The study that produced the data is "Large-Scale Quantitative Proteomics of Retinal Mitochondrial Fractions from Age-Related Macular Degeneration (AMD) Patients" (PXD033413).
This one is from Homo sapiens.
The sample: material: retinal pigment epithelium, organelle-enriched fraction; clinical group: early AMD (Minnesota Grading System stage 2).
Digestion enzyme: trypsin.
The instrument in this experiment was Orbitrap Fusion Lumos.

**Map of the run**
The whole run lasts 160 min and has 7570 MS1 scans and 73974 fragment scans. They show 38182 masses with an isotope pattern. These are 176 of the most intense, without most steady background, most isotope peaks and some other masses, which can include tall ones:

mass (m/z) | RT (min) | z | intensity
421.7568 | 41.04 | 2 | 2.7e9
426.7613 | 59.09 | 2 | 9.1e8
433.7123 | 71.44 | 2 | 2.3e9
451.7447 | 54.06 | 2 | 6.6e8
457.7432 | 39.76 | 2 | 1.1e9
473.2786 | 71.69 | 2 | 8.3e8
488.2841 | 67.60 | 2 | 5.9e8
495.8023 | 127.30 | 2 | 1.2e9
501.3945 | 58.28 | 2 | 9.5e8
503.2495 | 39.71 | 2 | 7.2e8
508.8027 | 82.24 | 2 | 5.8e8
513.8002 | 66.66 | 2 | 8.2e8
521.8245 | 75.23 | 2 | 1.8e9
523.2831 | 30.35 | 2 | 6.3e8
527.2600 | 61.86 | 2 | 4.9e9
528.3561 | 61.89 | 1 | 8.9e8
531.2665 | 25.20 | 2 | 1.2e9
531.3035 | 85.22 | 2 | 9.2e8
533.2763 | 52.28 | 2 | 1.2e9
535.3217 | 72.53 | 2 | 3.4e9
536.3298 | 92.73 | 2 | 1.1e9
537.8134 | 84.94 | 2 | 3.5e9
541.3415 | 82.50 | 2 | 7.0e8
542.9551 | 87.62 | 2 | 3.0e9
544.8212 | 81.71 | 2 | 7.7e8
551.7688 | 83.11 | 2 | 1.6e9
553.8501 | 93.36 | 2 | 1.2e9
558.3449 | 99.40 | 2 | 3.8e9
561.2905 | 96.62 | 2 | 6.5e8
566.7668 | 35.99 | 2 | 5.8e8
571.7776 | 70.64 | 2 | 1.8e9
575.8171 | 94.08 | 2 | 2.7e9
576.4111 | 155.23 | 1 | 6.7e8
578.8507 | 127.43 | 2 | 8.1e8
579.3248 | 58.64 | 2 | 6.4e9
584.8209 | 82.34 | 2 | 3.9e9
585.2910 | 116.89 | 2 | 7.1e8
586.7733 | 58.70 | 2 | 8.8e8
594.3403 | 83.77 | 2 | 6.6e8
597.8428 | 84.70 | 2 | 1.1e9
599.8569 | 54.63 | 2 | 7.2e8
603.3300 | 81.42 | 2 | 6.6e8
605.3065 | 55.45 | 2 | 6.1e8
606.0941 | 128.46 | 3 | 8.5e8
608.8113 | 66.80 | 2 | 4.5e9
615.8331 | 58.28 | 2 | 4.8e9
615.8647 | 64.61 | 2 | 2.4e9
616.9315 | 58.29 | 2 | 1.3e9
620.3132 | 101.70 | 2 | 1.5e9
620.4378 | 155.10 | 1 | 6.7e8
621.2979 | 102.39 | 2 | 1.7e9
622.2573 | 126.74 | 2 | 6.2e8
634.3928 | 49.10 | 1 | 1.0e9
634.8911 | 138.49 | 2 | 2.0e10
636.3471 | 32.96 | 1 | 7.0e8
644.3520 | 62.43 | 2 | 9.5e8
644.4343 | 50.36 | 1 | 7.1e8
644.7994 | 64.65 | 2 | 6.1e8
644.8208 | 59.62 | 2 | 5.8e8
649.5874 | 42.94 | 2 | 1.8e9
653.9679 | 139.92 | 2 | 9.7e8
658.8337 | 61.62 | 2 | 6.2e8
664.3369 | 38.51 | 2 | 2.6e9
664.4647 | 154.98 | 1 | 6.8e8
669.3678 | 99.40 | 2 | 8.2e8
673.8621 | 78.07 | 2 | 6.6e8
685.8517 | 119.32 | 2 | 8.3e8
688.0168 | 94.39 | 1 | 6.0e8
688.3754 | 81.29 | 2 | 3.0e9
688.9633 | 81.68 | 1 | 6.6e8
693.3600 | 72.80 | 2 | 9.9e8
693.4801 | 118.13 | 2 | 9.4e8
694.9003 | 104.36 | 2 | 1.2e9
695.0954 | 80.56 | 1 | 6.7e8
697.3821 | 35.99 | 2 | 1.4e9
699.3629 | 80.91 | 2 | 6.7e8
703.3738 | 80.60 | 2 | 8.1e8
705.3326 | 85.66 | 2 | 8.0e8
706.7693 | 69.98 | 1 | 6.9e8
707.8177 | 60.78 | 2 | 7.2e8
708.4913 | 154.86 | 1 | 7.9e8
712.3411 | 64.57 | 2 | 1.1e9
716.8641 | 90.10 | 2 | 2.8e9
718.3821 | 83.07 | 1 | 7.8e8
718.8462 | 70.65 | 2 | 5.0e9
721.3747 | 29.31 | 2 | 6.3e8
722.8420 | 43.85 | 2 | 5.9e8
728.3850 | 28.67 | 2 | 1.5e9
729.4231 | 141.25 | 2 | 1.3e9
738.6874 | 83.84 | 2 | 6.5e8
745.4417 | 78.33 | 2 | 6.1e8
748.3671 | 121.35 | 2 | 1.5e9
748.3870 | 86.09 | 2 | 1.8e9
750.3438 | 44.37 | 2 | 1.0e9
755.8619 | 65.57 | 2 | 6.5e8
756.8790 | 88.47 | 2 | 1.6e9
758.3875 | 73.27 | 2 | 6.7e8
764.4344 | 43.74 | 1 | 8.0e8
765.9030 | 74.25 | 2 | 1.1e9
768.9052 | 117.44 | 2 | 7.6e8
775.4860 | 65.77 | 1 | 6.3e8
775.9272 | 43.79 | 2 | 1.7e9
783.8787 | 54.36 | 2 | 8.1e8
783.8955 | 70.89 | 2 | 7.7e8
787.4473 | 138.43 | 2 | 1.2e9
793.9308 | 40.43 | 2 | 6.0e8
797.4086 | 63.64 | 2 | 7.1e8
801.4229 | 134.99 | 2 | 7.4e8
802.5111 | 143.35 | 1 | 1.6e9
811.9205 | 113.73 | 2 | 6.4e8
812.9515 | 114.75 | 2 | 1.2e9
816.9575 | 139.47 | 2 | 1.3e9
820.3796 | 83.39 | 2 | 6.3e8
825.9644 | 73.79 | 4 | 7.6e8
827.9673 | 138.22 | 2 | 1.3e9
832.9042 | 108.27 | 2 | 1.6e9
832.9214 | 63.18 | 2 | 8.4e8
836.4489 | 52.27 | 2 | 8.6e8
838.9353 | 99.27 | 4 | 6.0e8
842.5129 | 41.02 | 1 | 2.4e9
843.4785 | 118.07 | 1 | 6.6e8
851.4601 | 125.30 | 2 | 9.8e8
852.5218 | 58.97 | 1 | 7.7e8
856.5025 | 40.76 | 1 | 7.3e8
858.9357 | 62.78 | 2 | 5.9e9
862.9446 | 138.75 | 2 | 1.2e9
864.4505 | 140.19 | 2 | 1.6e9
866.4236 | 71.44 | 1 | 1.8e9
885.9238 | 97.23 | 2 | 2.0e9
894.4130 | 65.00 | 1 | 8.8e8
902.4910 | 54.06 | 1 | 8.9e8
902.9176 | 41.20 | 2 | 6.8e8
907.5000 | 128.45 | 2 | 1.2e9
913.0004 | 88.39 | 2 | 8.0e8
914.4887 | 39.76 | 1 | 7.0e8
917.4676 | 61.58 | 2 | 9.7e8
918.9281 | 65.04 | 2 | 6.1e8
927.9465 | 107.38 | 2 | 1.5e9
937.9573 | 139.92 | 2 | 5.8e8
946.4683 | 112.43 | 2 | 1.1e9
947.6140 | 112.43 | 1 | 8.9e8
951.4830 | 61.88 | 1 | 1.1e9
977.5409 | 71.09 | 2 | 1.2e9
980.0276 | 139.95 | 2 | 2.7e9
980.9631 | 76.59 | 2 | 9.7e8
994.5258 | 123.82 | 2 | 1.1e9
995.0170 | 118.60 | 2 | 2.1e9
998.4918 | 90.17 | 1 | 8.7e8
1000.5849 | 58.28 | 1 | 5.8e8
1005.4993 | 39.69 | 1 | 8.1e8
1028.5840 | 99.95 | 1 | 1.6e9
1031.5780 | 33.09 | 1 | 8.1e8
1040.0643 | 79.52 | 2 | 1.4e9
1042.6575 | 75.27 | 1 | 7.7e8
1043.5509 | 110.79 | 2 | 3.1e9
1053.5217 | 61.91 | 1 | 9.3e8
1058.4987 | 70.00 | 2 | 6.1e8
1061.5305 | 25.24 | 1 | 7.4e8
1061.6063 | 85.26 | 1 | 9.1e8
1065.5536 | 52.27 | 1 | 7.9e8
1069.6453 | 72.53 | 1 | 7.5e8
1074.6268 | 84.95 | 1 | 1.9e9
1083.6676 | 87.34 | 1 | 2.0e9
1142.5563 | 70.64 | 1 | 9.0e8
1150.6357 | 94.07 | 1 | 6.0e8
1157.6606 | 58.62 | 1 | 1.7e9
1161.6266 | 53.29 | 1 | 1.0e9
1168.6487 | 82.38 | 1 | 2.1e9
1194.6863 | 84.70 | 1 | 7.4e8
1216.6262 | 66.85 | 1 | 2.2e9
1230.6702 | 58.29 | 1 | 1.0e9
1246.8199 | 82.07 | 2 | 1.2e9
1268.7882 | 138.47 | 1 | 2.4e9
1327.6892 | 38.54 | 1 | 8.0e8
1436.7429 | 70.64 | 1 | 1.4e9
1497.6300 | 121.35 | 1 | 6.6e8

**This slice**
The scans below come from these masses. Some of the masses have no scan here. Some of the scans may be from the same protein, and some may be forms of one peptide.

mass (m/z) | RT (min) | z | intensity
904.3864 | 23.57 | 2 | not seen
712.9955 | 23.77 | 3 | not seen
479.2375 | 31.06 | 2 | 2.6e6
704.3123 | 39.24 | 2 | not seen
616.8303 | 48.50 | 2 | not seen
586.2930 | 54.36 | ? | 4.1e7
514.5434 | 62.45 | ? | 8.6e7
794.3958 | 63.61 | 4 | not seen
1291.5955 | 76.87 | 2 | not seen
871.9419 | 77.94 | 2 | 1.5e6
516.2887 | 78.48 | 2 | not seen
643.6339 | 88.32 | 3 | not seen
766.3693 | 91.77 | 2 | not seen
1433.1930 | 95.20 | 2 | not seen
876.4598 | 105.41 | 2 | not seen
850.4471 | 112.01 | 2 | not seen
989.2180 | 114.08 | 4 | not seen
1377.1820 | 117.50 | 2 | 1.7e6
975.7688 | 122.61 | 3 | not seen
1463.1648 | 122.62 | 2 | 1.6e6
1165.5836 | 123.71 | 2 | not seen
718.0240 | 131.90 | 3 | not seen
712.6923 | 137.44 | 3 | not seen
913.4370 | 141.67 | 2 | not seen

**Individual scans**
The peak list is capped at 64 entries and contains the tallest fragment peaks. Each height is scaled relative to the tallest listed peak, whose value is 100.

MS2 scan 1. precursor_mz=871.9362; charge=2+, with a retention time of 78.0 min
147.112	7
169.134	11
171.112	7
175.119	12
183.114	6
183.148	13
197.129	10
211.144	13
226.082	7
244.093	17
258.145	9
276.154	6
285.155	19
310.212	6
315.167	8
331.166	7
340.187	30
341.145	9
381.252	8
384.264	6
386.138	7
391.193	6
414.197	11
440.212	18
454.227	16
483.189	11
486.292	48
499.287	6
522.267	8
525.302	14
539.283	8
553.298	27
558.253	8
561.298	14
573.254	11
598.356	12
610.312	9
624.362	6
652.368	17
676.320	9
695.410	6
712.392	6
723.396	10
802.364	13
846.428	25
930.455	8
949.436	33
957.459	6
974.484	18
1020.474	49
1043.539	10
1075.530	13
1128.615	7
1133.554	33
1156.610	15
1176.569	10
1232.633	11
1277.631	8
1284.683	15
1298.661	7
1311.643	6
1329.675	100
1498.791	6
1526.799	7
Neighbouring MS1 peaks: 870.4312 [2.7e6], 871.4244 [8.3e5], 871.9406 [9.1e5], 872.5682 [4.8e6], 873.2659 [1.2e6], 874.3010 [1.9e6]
Peptide matches: {"VANEPVLAFTQGS(fo)PER": "80%", "VANEPVLAFT(fo)QGSPER": "5%"}
From: Delta-1-pyrroline-5-carboxylate dehydrogenase, mitochondrial (ALDH4A1, P30038)
Fragment matches (top candidate): 1329.68 = y12; 1020.47 = y9; 949.44 = y8; 1133.55 = y10; 285.16 = b3; 440.21 = NEPV internal; 802.36 = y7; 175.12 = y1; 1232.63 = y11; 573.25 = y5; 414.20 = b4; 723.40 = b7; 610.31 = b6; 341.15 = NEP internal; 171.11 = b2; 695.41 = a7; 310.21 = PVL internal

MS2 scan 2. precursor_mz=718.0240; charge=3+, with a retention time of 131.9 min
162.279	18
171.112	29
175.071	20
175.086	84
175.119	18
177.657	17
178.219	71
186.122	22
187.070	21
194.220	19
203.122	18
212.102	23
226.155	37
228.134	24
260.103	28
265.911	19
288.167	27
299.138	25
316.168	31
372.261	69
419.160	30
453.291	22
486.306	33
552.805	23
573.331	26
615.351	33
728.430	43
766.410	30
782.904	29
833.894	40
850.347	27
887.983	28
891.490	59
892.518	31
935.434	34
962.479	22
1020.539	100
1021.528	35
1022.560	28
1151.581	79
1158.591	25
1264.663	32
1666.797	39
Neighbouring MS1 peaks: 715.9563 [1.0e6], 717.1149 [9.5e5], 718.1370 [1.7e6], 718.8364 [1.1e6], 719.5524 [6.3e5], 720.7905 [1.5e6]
Peptide matches: {"GIIW(ox)GEDTLMEYLENPKK": "98%"}
From: Cytochrome c (CYCS, P99999)
Fragment matches: 1020.54 = y8; 1151.58 = y9; 372.26 = y3; 891.49 = y7; 728.43 = y6; 833.89 = y14^2+; 1666.80 = b14; 486.31 = y4; 615.35 = y5; 1264.66 = y10; 171.11 = b2

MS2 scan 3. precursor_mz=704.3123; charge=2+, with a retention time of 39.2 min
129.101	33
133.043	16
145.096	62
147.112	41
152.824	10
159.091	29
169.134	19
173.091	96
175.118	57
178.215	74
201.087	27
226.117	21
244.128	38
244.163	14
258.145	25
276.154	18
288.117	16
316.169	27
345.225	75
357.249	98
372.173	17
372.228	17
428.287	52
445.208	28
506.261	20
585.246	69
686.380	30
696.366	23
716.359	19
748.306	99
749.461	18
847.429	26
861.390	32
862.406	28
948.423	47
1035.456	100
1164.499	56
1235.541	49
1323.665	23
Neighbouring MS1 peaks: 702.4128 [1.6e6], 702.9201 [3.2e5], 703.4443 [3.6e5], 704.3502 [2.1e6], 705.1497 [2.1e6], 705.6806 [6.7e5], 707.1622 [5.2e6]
Peptide matches: {"TAAESSLYSC(cam)YR": "99%"}
From: Ganglioside-induced differentiation-associated protein 2 (GDAP2, Q9NXN4)
Fragment matches: 1035.46 = y8; 748.31 = y5; 173.09 = b2; 585.25 = y4; 145.10 = a2; 175.12 = y1; 1164.50 = y9; 1235.54 = y10; 948.42 = y7; 244.13 = b3; 861.39 = y6; 201.09 = AE internal; 226.12 = b3-H2O; 288.12 = AES internal; 133.04 = immonium C(cam)

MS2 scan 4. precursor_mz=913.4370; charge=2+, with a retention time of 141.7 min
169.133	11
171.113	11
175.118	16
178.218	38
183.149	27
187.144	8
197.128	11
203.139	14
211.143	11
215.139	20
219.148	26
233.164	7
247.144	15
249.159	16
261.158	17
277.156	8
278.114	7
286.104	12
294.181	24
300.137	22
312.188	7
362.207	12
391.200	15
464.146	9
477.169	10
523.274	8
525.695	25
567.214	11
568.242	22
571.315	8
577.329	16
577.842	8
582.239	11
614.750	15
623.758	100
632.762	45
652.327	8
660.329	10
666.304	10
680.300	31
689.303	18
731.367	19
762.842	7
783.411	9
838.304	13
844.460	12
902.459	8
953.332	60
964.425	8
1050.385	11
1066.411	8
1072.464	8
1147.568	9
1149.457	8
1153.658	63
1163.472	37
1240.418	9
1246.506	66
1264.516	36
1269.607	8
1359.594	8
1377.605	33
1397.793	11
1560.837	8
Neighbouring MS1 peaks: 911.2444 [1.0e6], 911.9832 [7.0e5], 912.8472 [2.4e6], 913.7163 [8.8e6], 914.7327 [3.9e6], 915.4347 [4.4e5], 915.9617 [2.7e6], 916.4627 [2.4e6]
Peptide matches: {"SSEC(cam)MKDDPITLFVAL": "99%"}
From: Neutral alpha-glucosidase AB (GANAB, Q14697)
Fragment matches: 623.76 = b11-H2O^2+; 1246.51 = b11-H2O; 953.33 = b8; 632.76 = b11^2+; 1163.47 = b10; 1264.52 = b11; 1377.61 = b12; 680.30 = b12-H2O^2+; 183.15 = PI-CO internal; 219.15 = FV-CO internal; 525.70 = b9^2+; 215.14 = IT internal; 689.30 = b12^2+; 261.16 = LF internal; 247.14 = FV internal; 203.14 = y2; 838.30 = b7; 286.10 = b3-H2O; 362.21 = TLF internal; 171.11 = VA internal; 197.13 = IT-H2O internal; 582.24 = b10^2+; 1050.39 = b9; 211.14 = PI internal; 477.17 = b8^2+; 464.15 = b4; 1359.59 = b12-H2O; 187.14 = IT-CO internal; 233.16 = LF-CO internal; 762.84 = b13^2+

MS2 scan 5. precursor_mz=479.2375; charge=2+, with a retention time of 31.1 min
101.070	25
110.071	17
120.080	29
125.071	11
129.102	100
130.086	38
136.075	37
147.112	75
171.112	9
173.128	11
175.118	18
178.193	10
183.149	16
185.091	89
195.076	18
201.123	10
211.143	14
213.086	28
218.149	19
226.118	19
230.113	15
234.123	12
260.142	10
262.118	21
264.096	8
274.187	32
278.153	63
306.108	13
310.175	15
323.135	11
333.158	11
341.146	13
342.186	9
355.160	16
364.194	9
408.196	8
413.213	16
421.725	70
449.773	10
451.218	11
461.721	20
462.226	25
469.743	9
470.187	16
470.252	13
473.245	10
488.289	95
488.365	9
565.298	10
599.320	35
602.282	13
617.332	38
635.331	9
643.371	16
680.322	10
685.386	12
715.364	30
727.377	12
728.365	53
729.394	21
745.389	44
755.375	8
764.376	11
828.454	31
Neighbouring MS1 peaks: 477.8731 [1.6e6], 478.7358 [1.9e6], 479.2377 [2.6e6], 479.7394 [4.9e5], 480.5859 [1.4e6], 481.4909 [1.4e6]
Peptide matches: {"DPQEPIMK": "99%"}
From: Delta-1-pyrroline-5-carboxylate dehydrogenase, mitochondrial (ALDH4A1, P30038)
Fragment matches: 129.10 = y1-H2O; 488.29 = y4; 185.09 = a2; 147.11 = y1; 421.73 = y7^2+; 278.15 = y2; 728.37 = y6-NH3; 745.39 = y6; 130.09 = y1-NH3; 617.33 = y5; 599.32 = y5-H2O; 213.09 = b2; 101.07 = immonium Q; 226.12 = PQ internal; 195.08 = b2-H2O; 183.15 = PI-CO internal; 413.21 = y7-NH3^2+; 355.16 = PQE internal; 470.19 = b4; 211.14 = PI internal; 341.15 = b3; 727.38 = y6-H2O; 323.14 = b3-H2O; 260.14 = y2-H2O; 680.32 = b6; 565.30 = PQEPI internal; 342.19 = PIM internal; 364.19 = y6-H2O^2+

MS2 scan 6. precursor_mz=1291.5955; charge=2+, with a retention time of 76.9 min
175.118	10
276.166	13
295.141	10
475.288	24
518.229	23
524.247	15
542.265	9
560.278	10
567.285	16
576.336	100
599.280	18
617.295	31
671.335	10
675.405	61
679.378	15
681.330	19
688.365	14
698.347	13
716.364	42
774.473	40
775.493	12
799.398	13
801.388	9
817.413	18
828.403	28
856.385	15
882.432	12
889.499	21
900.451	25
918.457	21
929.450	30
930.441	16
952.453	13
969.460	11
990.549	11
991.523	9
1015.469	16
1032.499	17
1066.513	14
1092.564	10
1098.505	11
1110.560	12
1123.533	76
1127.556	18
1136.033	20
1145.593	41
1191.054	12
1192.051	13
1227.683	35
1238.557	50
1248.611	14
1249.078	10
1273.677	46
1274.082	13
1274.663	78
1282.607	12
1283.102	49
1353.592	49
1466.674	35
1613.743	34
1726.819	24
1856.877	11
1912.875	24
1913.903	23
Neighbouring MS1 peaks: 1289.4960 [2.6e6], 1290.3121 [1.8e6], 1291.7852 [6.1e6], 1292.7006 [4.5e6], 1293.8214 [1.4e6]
Peptide matches: {"SPQGTAQGELFLDDGHTFNYQTR": "99%"}
From: Neutral alpha-glucosidase AB (GANAB, Q14697)
Fragment matches: 1123.53 = y9; 1238.56 = y10; 1283.10 = prec-NH3^2+; 1353.59 = y11; 1466.67 = y12; 1613.74 = y13; 929.45 = y7; 828.40 = y6; 1726.82 = y14; 1912.88 = y16; 681.33 = y5; 567.29 = y4; 524.25 = b6-H2O; 856.39 = b9; 1066.51 = y8; 952.45 = b10-NH3; 276.17 = y2; 1282.61 = prec-H2O^2+; 1191.05 = y21-NH3^2+; 1098.51 = b11-H2O; 969.46 = b10; 295.14 = b3-H2O; 175.12 = y1; 542.27 = b6

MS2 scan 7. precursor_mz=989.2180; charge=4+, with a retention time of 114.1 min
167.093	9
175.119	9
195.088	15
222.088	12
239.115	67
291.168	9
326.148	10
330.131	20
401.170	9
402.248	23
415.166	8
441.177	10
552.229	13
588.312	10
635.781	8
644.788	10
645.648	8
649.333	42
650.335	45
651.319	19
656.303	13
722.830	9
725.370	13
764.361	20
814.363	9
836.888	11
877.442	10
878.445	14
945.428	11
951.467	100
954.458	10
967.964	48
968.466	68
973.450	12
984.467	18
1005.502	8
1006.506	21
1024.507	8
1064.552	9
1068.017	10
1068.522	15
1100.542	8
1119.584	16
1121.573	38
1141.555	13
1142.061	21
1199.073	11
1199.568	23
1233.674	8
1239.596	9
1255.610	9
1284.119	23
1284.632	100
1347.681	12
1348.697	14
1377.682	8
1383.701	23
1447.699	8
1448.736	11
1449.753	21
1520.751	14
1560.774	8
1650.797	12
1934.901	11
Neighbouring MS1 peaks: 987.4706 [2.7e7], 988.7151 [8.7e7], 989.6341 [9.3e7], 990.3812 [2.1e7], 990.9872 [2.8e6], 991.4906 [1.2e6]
Peptide matches: {"THSDSKPYGPMSVGLDFSLPGMEHVYGIPEHADNLR": "99%"}
From: Neutral alpha-glucosidase AB (GANAB, Q14697)
Fragment matches: 1284.63 = y11; 951.47 = y8; 968.47 = y17^2+ M+1; 239.12 = b2; 967.96 = y17^2+; 1121.57 = y10; 1383.70 = y12; 1284.12 = y23^2+; 402.25 = y3; 1199.57 = y21^2+ M+1; 1142.06 = y20^2+ M+1; 1068.52 = y19^2+ M+1; 1520.75 = y13; 1141.56 = y20^2+; 656.30 = b6; 552.23 = PGMEH internal; 725.37 = y6; 973.45 = b9; 836.89 = b16^2+; 1199.07 = y21^2+; 945.43 = b18-NH3^2+; 1934.90 = y17; 441.18 = b4; 1068.02 = y19^2+; 644.79 = b12^2+; 588.31 = y5; 326.15 = b3; 1064.55 = y9; 722.83 = b14^2+; 1255.61 = y22^2+; 175.12 = y1; 1024.51 = y18^2+; 635.78 = b12-H2O^2+; 415.17 = PGME internal; 645.65 = y17^3+

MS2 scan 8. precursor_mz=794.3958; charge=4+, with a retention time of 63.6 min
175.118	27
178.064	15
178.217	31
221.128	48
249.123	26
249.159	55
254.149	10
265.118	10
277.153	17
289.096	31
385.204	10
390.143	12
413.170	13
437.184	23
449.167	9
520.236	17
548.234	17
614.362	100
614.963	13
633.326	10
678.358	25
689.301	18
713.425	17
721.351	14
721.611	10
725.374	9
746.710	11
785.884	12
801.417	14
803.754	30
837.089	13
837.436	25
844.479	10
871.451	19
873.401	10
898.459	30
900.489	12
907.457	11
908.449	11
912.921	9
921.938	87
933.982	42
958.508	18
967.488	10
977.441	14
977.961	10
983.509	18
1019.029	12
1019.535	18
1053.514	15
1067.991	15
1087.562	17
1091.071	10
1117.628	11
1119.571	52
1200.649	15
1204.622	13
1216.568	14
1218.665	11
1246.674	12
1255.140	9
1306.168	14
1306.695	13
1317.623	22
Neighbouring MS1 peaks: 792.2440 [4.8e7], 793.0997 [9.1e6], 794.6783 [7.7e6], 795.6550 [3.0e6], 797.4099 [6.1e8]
Peptide matches: {"LYC(cam)QTTGLGGSAVAGHASDKIENMVPVKDR": "99%"}
From: Cytochrome c oxidase assembly protein COX11, mitochondrial (COX11, Q9Y6N1)
Fragment matches: 614.36 = y5; 249.16 = a2; 1119.57 = y22^2+; 933.98 = y17^2+; 289.10 = C(cam)Q internal; 898.46 = y16^2+; 175.12 = y1; 437.18 = b3; 1019.54 = y19^2+ M+1; 983.51 = y18^2+; 958.51 = y8; 713.43 = y6; 277.15 = b2; 1087.56 = y9; 1200.65 = y10; 801.42 = y14^2+; 977.44 = b9-NH3; 1204.62 = y24^2+; 837.09 = y25^3+; 390.14 = C(cam)QT internal; 1019.03 = y19^2+; 746.71 = y22^3+; 1091.07 = y21^2+; 844.48 = y7; 1255.14 = y25^2+
Further peaks fit a co-eluting peptide: TFYEPGEEITYSC(cam)KPGYVSR, charge 3, m/z 795.03; its peaks: 249.12 = b2; 678.36 = y6; 1053.51 = y9; 1216.57 = y10; 1317.62 = y11

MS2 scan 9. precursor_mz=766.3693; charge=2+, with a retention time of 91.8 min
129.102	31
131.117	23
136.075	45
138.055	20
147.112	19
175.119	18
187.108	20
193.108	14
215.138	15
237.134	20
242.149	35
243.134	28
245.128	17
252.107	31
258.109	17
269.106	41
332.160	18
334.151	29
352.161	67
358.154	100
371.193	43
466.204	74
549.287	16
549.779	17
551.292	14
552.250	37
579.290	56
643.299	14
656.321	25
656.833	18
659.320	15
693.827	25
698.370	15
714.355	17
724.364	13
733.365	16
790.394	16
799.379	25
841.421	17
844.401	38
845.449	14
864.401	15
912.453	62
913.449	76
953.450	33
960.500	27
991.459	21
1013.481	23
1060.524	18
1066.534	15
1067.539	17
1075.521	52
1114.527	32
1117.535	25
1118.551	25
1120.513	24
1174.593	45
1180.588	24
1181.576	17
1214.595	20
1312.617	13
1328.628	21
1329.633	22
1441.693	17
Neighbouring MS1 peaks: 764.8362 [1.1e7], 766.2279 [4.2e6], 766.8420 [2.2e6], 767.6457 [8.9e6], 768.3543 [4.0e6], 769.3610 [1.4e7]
Peptide matches: {"DVHNIYGLYVHMA": "99%"}
From: Neutral alpha-glucosidase AB (GANAB, Q14697)
Fragment matches: 358.15 = y3; 466.20 = b4; 352.16 = b3; 912.45 = b8; 579.29 = b5; 1075.52 = b9; 136.08 = immonium Y; 1174.59 = b10; 269.11 = HM internal; 953.45 = y8; 252.11 = HN internal; 334.15 = b3-H2O; 799.38 = b7; 656.32 = b11^2+; 1180.59 = y10; 187.11 = a2; 237.13 = VH internal; 1067.54 = y9 M+1; 733.37 = y6; 790.39 = y7; 659.32 = y11^2+; 1066.53 = y9; 551.29 = a5

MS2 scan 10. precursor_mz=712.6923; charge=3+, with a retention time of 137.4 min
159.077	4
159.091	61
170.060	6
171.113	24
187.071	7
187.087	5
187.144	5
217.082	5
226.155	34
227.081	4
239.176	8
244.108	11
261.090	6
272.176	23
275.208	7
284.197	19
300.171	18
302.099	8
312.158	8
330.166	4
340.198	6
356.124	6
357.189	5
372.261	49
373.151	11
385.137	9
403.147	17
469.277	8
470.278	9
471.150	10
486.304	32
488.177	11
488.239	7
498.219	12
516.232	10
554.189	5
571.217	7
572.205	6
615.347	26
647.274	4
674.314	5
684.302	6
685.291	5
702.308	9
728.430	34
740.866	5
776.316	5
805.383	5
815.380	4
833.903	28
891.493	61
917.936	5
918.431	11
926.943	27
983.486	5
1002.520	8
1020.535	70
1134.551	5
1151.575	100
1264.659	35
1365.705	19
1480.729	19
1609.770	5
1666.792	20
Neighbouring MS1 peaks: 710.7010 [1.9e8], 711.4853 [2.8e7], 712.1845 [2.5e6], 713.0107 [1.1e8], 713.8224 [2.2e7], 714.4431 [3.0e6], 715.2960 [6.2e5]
Against scan 2, the neutral mass is about 16.00 Da lighter. Recurring here: that scan's y4, y5, y6, y7, y8, y9, y10 and y14^2+.
Peptide matches: {"GIIWGEDTLMEYLENPKK": "99%"}
From: Cytochrome c (CYCS, P99999)
Fragment matches: 1151.58 = y9; 1020.54 = y8; 159.09 = immonium W; 891.49 = y7; 372.26 = y3; 1264.66 = y10; 728.43 = y6; 226.16 = PK internal; 486.30 = y4; 833.90 = y14^2+; 926.94 = y15^2+; 615.35 = y5; 171.11 = b2; 272.18 = IW-CO internal; 1666.79 = y14; 1480.73 = y12; 1365.71 = y11; 284.20 = b3; 300.17 = IW internal; 403.15 = GEDT internal; 918.43 = y15-NH3^2+; 488.18 = WGED internal; 373.15 = WGE internal; 244.11 = WG internal; 470.28 = b4; 302.10 = GED internal; 1002.52 = y8-H2O; 312.16 = DTL-H2O internal; 469.28 = y4-NH3; 187.07 = GE internal; 275.21 = y2; 340.20 = NPK internal; 261.09 = ME internal; 1609.77 = y13; 217.08 = DT internal; 357.19 = IWG internal; 740.87 = y12^2+; 1134.55 = y9-NH3; 983.49 = y16^2+; 917.94 = y15-H2O^2+; 330.17 = DTL internal; 159.08 = GE-CO internal

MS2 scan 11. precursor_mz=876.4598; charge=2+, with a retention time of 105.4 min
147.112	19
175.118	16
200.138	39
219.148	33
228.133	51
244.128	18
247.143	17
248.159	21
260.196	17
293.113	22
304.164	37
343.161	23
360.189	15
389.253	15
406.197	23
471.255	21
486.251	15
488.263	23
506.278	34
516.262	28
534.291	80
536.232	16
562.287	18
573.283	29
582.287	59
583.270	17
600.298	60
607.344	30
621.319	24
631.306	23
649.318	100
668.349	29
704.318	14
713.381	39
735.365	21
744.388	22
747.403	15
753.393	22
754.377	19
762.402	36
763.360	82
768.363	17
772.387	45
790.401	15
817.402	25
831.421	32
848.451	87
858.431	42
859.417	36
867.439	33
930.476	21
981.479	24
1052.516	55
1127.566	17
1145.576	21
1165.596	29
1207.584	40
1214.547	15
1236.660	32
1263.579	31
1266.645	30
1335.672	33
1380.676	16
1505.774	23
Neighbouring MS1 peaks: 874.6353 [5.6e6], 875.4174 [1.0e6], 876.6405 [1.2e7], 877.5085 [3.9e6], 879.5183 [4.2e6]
Peptide matches: {"Q(-nh3)GPLHGMLINTPYVTK": "35%"}
From: Acetyl-CoA carboxylase 1 (ACACA, Q13085), if the peptide is right
Fragment matches: 867.44 = prec-H2O^2+; 1236.66 = y11; 607.34 = y5; 573.28 = b6; 516.26 = b5; 817.40 = b8; 488.26 = a5; 1145.58 = b11; 248.16 = y2; 930.48 = b9; 147.11 = y1; 1127.57 = b11-H2O; 704.32 = b7

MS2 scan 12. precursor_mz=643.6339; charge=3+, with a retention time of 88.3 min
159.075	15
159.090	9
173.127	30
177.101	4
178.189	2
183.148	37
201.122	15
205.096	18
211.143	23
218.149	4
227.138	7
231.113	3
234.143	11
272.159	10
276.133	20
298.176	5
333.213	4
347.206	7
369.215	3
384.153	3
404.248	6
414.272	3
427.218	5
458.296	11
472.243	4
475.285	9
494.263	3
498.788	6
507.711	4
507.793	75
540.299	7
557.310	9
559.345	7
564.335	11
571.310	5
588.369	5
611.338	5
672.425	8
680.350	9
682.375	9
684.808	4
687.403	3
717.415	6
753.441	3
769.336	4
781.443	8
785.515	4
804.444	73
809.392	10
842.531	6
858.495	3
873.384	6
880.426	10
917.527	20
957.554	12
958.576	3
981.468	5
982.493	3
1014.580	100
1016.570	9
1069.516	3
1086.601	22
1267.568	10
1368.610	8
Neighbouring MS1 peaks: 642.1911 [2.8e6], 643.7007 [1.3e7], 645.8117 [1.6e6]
Peptide matches: {"FGAVWTGDNTAEWD(-h2o)HLK": "30%"}
From: Neutral alpha-glucosidase AB (GANAB, Q14697), if the peptide is right
Fragment matches: 276.13 = b3; 205.10 = b2; 880.43 = y7; 809.39 = y6; 1267.57 = y11; 680.35 = y5; 159.09 = immonium W; 1368.61 = y12; 981.47 = y8; 177.10 = a2; 769.34 = y13-NH3^2+; 684.81 = y12^2+; 494.26 = y4

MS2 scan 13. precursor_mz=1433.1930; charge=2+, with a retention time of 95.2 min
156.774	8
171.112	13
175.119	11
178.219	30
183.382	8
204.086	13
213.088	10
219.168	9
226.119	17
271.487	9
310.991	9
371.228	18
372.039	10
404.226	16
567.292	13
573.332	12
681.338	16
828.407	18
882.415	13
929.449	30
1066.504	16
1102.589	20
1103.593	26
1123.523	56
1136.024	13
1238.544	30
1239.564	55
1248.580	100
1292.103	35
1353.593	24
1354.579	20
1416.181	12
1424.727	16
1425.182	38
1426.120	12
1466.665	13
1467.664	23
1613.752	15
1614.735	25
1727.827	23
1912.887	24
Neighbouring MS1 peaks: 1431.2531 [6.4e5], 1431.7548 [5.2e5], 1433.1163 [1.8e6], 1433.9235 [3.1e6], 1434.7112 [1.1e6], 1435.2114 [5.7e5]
Against scan 6, this peptide measures about 283.20 Da heavier. Shared peaks include scan 6's y7, y8, y9, y10, y11, y12, y13 and y16.
Peptide matches: {"VALSPQGTAQGELFLDDGHTFNYQTR": "99%"}
From: Neutral alpha-glucosidase AB (GANAB, Q14697)
Fragment matches: 1123.52 = y9; 1239.56 = y22-NH3^2+; 929.45 = y7; 1238.54 = y10; 1353.59 = y11; 1912.89 = y16; 371.23 = b4; 828.41 = y6; 226.12 = PQ internal; 681.34 = y5; 1066.50 = y8; 404.23 = y3; 1613.75 = y13; 567.29 = y4; 171.11 = b2; 1466.67 = y12; 175.12 = y1

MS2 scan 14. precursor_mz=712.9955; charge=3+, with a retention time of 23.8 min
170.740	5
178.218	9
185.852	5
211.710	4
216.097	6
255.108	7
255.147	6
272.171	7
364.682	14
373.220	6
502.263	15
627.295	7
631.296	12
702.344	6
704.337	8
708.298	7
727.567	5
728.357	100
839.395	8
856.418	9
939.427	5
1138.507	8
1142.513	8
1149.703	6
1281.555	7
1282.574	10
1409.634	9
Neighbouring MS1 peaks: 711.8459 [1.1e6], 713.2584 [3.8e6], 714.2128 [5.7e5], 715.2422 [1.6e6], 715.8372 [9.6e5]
Peptide matches: {"VSQGSKDPAEGD(-h2o)GAQPEETPR": "35%"}
From: Neutral alpha-glucosidase AB (GANAB, Q14697), if the peptide is right
Fragment matches: 728.36 = y6; 502.26 = y4; 364.68 = y6^2+; 631.30 = y5; 856.42 = y7; 1409.63 = b15; 1138.51 = y11; 839.40 = y7-NH3; 1281.56 = b14; 272.17 = y2; 216.10 = SQ internal; 373.22 = y3; 702.34 = b7; 255.15 = y2-NH3

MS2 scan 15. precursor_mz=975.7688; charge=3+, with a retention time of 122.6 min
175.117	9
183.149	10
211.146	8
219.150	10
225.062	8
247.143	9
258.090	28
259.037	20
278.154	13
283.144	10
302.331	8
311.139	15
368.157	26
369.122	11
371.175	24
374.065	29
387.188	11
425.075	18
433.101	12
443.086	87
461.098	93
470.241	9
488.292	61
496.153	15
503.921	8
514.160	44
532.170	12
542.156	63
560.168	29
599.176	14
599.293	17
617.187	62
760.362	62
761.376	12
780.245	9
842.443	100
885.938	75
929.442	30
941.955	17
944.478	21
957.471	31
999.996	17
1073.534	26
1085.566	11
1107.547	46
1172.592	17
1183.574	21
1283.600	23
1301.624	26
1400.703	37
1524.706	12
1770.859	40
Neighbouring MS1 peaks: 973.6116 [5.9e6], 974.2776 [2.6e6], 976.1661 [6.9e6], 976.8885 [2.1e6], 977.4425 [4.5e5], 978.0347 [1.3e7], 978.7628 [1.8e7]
Peptide matches: {"C(pyrocam)DDSVGYFVEPC(cam)IVESKDPQEPIMK": "75%"}
From: Delta-1-pyrroline-5-carboxylate dehydrogenase, mitochondrial (ALDH4A1, P30038), if the peptide is right
Fragment matches: 842.44 = y7; 461.10 = b4; 443.09 = b4-H2O; 885.94 = y15^2+; 542.16 = b5-H2O; 617.19 = b6; 488.29 = y4; 1770.86 = y15; 1400.70 = y12; 957.47 = y8; 560.17 = b5; 374.07 = b3; 258.09 = PC(cam) internal; 368.16 = GYF internal; 1073.53 = y18^2+; 1301.62 = y11; 371.18 = PC(cam)I internal; 1183.57 = y20^2+; 259.04 = b2; 1172.59 = y10; 941.96 = y16-NH3^2+; 1000.00 = y17^2+; 311.14 = YF internal; 599.18 = b6-H2O; 278.15 = y2; 532.17 = a5; 433.10 = a4; 1085.57 = y9; 219.15 = FV-CO internal; 283.14 = YF-CO internal; 183.15 = PI-CO internal; 780.25 = b7; 470.24 = y8-H2O^2+; 247.14 = FV internal; 211.15 = PI internal

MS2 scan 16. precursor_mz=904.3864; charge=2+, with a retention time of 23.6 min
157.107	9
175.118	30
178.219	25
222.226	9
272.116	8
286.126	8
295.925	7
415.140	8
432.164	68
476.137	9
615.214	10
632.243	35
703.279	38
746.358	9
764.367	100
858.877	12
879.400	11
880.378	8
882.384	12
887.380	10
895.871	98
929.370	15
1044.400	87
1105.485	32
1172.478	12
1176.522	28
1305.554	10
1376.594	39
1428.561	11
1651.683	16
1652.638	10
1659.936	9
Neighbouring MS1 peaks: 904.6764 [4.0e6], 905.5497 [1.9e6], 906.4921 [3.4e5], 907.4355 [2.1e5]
Peptide matches: unidentified

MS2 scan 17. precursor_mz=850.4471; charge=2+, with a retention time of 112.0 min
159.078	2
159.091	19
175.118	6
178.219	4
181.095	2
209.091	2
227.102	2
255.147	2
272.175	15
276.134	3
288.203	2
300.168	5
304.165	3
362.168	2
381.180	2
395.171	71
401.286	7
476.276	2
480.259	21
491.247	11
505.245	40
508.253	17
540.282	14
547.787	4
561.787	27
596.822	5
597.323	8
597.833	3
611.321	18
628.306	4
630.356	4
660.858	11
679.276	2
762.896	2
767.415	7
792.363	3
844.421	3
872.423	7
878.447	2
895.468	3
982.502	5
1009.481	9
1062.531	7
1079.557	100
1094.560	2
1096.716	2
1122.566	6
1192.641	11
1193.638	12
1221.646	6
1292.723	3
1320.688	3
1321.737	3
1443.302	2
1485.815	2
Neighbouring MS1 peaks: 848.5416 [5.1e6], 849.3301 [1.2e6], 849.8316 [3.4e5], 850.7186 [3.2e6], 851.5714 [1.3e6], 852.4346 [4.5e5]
Peptide matches: {"(pyro)-EPWLLPSQHNDIIR": "70%"}
From: Neutral alpha-glucosidase AB (GANAB, Q14697), if the peptide is right
Fragment matches: 1079.56 = y9; 395.17 = b3; 480.26 = a4; 159.09 = immonium W; 508.25 = b4; 272.18 = WL-CO internal; 540.28 = y9^2+; 1193.64 = y10 M+1; 1192.64 = y10; 401.29 = y3; 1062.53 = y9-NH3; 767.42 = y6; 175.12 = y1; 982.50 = y8; 596.82 = y10^2+; 300.17 = WL internal; 630.36 = y5; 895.47 = y7; 288.20 = y2; 679.28 = PSQHND internal; 878.45 = y7-NH3; 181.10 = a2; 209.09 = b2

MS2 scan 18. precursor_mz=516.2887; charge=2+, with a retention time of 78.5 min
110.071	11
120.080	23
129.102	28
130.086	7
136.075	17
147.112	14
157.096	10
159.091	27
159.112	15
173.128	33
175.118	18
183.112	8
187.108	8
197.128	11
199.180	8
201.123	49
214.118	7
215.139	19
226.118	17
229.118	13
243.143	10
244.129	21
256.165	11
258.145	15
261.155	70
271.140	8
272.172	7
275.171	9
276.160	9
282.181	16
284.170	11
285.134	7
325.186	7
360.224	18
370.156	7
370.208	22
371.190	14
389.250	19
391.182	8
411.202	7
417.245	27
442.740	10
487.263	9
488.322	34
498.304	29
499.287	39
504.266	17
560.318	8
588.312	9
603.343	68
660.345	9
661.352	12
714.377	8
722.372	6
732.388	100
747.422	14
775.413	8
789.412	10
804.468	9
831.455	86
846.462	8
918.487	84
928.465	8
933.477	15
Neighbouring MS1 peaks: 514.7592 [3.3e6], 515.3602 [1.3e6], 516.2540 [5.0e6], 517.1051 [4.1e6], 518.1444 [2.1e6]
Peptide matches: {"LSVEDVLTR": "99%"}
From: TBC1 domain family member 17 (TBC1D17, Q9HA65)
Fragment matches: 732.39 = y6; 831.46 = y7; 918.49 = y8; 603.34 = y5; 201.12 = b2; 488.32 = y4; 173.13 = a2; 389.25 = y3; 215.14 = LT internal; 175.12 = y1; 282.18 = b3-H2O; 159.11 = SV-CO internal; 229.12 = VE internal; 197.13 = LT-H2O internal; 183.11 = b2-H2O; 187.11 = SV internal; 714.38 = y6-H2O

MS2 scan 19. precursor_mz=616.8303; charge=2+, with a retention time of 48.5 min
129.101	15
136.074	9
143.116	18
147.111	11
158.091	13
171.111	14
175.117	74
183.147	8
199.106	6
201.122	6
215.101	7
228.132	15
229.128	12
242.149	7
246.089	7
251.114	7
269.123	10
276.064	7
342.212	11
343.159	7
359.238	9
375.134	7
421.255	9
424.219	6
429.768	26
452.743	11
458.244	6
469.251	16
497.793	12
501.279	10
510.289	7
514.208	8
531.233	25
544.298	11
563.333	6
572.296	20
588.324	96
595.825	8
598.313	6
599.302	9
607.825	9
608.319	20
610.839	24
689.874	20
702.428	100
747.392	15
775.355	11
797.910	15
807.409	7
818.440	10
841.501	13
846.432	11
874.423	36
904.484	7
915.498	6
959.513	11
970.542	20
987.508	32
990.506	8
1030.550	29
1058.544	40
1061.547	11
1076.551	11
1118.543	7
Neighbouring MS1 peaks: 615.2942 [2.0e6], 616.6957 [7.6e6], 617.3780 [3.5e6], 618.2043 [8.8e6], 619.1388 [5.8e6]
Peptide matches: {"GGMERPFVLAR": "99%"}
From: Neutral alpha-glucosidase AB (GANAB, Q14697)
Fragment matches: 702.43 = y6; 588.32 = y10^2+; 175.12 = y1; 1058.54 = b10; 874.42 = b8; 987.51 = b9; 1030.55 = a10; 429.77 = y7^2+; 531.23 = b5; 608.32 = prec-NH3^2+; 970.54 = y8-NH3; 841.50 = y7-NH3; 158.09 = y1-NH3; 229.13 = y2-NH3; 846.43 = a8; 959.51 = a9; 342.21 = y3-NH3; 775.36 = b7; 607.83 = prec-H2O^2+; 359.24 = y3; 421.26 = y7-NH3^2+; 514.21 = b5-NH3; 375.13 = b4; 246.09 = b3

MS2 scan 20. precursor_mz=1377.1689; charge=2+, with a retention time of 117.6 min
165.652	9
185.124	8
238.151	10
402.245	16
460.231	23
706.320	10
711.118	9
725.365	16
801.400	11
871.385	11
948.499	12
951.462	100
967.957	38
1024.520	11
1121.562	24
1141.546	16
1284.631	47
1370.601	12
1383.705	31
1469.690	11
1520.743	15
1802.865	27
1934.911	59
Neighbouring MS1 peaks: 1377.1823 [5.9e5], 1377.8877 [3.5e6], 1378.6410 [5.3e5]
Compared with scan 7, the neutral mass is about 1200.52 Da lighter. The peaks in common include scan 7's y8, y10, y11, y12, y13, y17, y17^2+ and y20^2+.
Peptide matches: {"SVGLDFSLPGMEHVYGIPEHADNLR": "90%"}
From: Neutral alpha-glucosidase AB (GANAB, Q14697)
Fragment matches: 951.46 = y8; 1934.91 = y17; 1284.63 = y11; 967.96 = y17^2+; 1383.71 = y12; 1802.87 = b17; 1121.56 = y10; 725.37 = y6; 1141.55 = y20^2+; 402.25 = y3; 1520.74 = y13; 1469.69 = b14; 801.40 = b8-H2O

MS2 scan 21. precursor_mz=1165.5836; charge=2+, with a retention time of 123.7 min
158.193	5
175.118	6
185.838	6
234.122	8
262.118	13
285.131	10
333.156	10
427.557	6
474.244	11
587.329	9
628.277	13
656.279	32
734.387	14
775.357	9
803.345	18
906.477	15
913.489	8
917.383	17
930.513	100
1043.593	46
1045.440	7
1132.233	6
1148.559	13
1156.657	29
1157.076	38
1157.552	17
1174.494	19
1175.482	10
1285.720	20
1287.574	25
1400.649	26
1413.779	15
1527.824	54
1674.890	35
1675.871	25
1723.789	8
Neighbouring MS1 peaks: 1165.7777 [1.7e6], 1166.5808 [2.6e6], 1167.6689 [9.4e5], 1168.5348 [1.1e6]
Peptide matches: {"NFAADHFNQEILPVFLNANR": "99%"}
From: Aspartate--tRNA ligase, mitochondrial (DARS2, Q6PI48)
Fragment matches: 930.51 = y8; 1527.82 = y13; 1043.59 = y9; 1157.08 = prec-NH3^2+; 1674.89 = y14; 656.28 = b6; 1400.65 = b12; 1287.57 = b11; 1285.72 = y11; 1174.49 = b10; 803.35 = b7; 917.38 = b8; 906.48 = y15^2+; 1413.78 = y12; 734.39 = y6; 262.12 = b2; 474.24 = y4; 333.16 = b3; 587.33 = y5; 234.12 = a2; 913.49 = y8-NH3; 1045.44 = b9; 175.12 = y1

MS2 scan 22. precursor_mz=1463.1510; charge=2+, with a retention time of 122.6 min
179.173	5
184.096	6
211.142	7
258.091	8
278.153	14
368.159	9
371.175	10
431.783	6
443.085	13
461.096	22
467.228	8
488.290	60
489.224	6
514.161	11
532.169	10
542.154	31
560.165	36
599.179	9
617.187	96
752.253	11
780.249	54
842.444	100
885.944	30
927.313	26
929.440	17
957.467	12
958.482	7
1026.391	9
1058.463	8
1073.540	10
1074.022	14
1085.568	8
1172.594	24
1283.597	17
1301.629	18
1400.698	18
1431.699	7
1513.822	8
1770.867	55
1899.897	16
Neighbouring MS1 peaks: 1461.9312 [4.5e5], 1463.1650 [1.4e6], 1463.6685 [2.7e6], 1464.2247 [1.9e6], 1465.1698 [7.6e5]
Peptide matches: {"C(pyrocam)DDSVGYFVEPC(cam)IVESKDPQEPIMK": "70%"}
From: Delta-1-pyrroline-5-carboxylate dehydrogenase, mitochondrial (ALDH4A1, P30038), if the peptide is right
Fragment matches: 842.44 = y7; 617.19 = b6; 488.29 = y4; 1770.87 = y15; 780.25 = b7; 560.17 = b5; 542.15 = b5-H2O; 885.94 = y15^2+; 927.31 = b8; 1172.59 = y10; 461.10 = b4; 1400.70 = y12; 1301.63 = y11; 1899.90 = y16; 278.15 = y2; 443.09 = b4-H2O; 957.47 = y8; 752.25 = a7; 1073.54 = y18^2+; 371.18 = PC(cam)I internal; 532.17 = a5; 599.18 = b6-H2O; 1026.39 = b9; 368.16 = GYF internal; 1085.57 = y9; 467.23 = VGYF internal; 258.09 = PC(cam) internal; 211.14 = PI internal

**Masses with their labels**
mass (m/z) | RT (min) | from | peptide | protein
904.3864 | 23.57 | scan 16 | unassigned | -
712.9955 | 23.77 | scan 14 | VSQGSKDPAEGD(-h2o)GAQPEETPR (only a guess) | GANAB, if the peptide is right
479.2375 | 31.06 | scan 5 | DPQEPIMK | ALDH4A1
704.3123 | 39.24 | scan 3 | TAAESSLYSC(cam)YR | GDAP2
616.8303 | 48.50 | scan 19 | GGMERPFVLAR | GANAB
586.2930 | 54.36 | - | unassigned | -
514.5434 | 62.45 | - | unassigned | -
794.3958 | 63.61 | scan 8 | LYC(cam)QTTGLGGSAVAGHASDKIENMVPVKDR | COX11
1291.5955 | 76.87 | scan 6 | SPQGTAQGELFLDDGHTFNYQTR | GANAB
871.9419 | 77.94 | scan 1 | VANEPVLAFTQGS(fo)PER (site uncertain) | ALDH4A1
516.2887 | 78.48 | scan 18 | LSVEDVLTR | TBC1D17
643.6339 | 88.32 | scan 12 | FGAVWTGDNTAEWD(-h2o)HLK (only a guess) | GANAB, if the peptide is right
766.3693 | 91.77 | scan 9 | DVHNIYGLYVHMA | GANAB
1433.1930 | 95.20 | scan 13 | VALSPQGTAQGELFLDDGHTFNYQTR | GANAB
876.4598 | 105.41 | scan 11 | Q(-nh3)GPLHGMLINTPYVTK (only a guess) | ACACA, if the peptide is right
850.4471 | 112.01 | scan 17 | (pyro)-EPWLLPSQHNDIIR (uncertain) | GANAB, if the peptide is right
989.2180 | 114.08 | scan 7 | THSDSKPYGPMSVGLDFSLPGMEHVYGIPEHADNLR | GANAB
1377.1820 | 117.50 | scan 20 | SVGLDFSLPGMEHVYGIPEHADNLR | GANAB
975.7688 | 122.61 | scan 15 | C(pyrocam)DDSVGYFVEPC(cam)IVESKDPQEPIMK (uncertain) | ALDH4A1, if the peptide is right
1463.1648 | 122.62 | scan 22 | C(pyrocam)DDSVGYFVEPC(cam)IVESKDPQEPIMK (uncertain) | ALDH4A1, if the peptide is right
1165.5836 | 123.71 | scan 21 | NFAADHFNQEILPVFLNANR | DARS2
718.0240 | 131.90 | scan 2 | GIIW(ox)GEDTLMEYLENPKK | CYCS
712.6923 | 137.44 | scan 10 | GIIWGEDTLMEYLENPKK | CYCS
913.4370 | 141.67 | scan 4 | SSEC(cam)MKDDPITLFVAL | GANAB

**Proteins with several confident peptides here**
- Scans 1 and 5: 2 peptides of Delta-1-pyrroline-5-carboxylate dehydrogenase, mitochondrial (ALDH4A1, P30038). These scans cover residues 32-47 and 438-445 of its 563 residues. Scans 15 and 22 may belong here too.
- Scans 4, 6, 7, 9, 13, 19 and 20: 7 peptides of Neutral alpha-glucosidase AB (GANAB, Q14697). These scans cover residues 232-267, 570-582, 592-602 and 819-857 of its 944 residues. Scans 12, 14 and 17 may belong here too.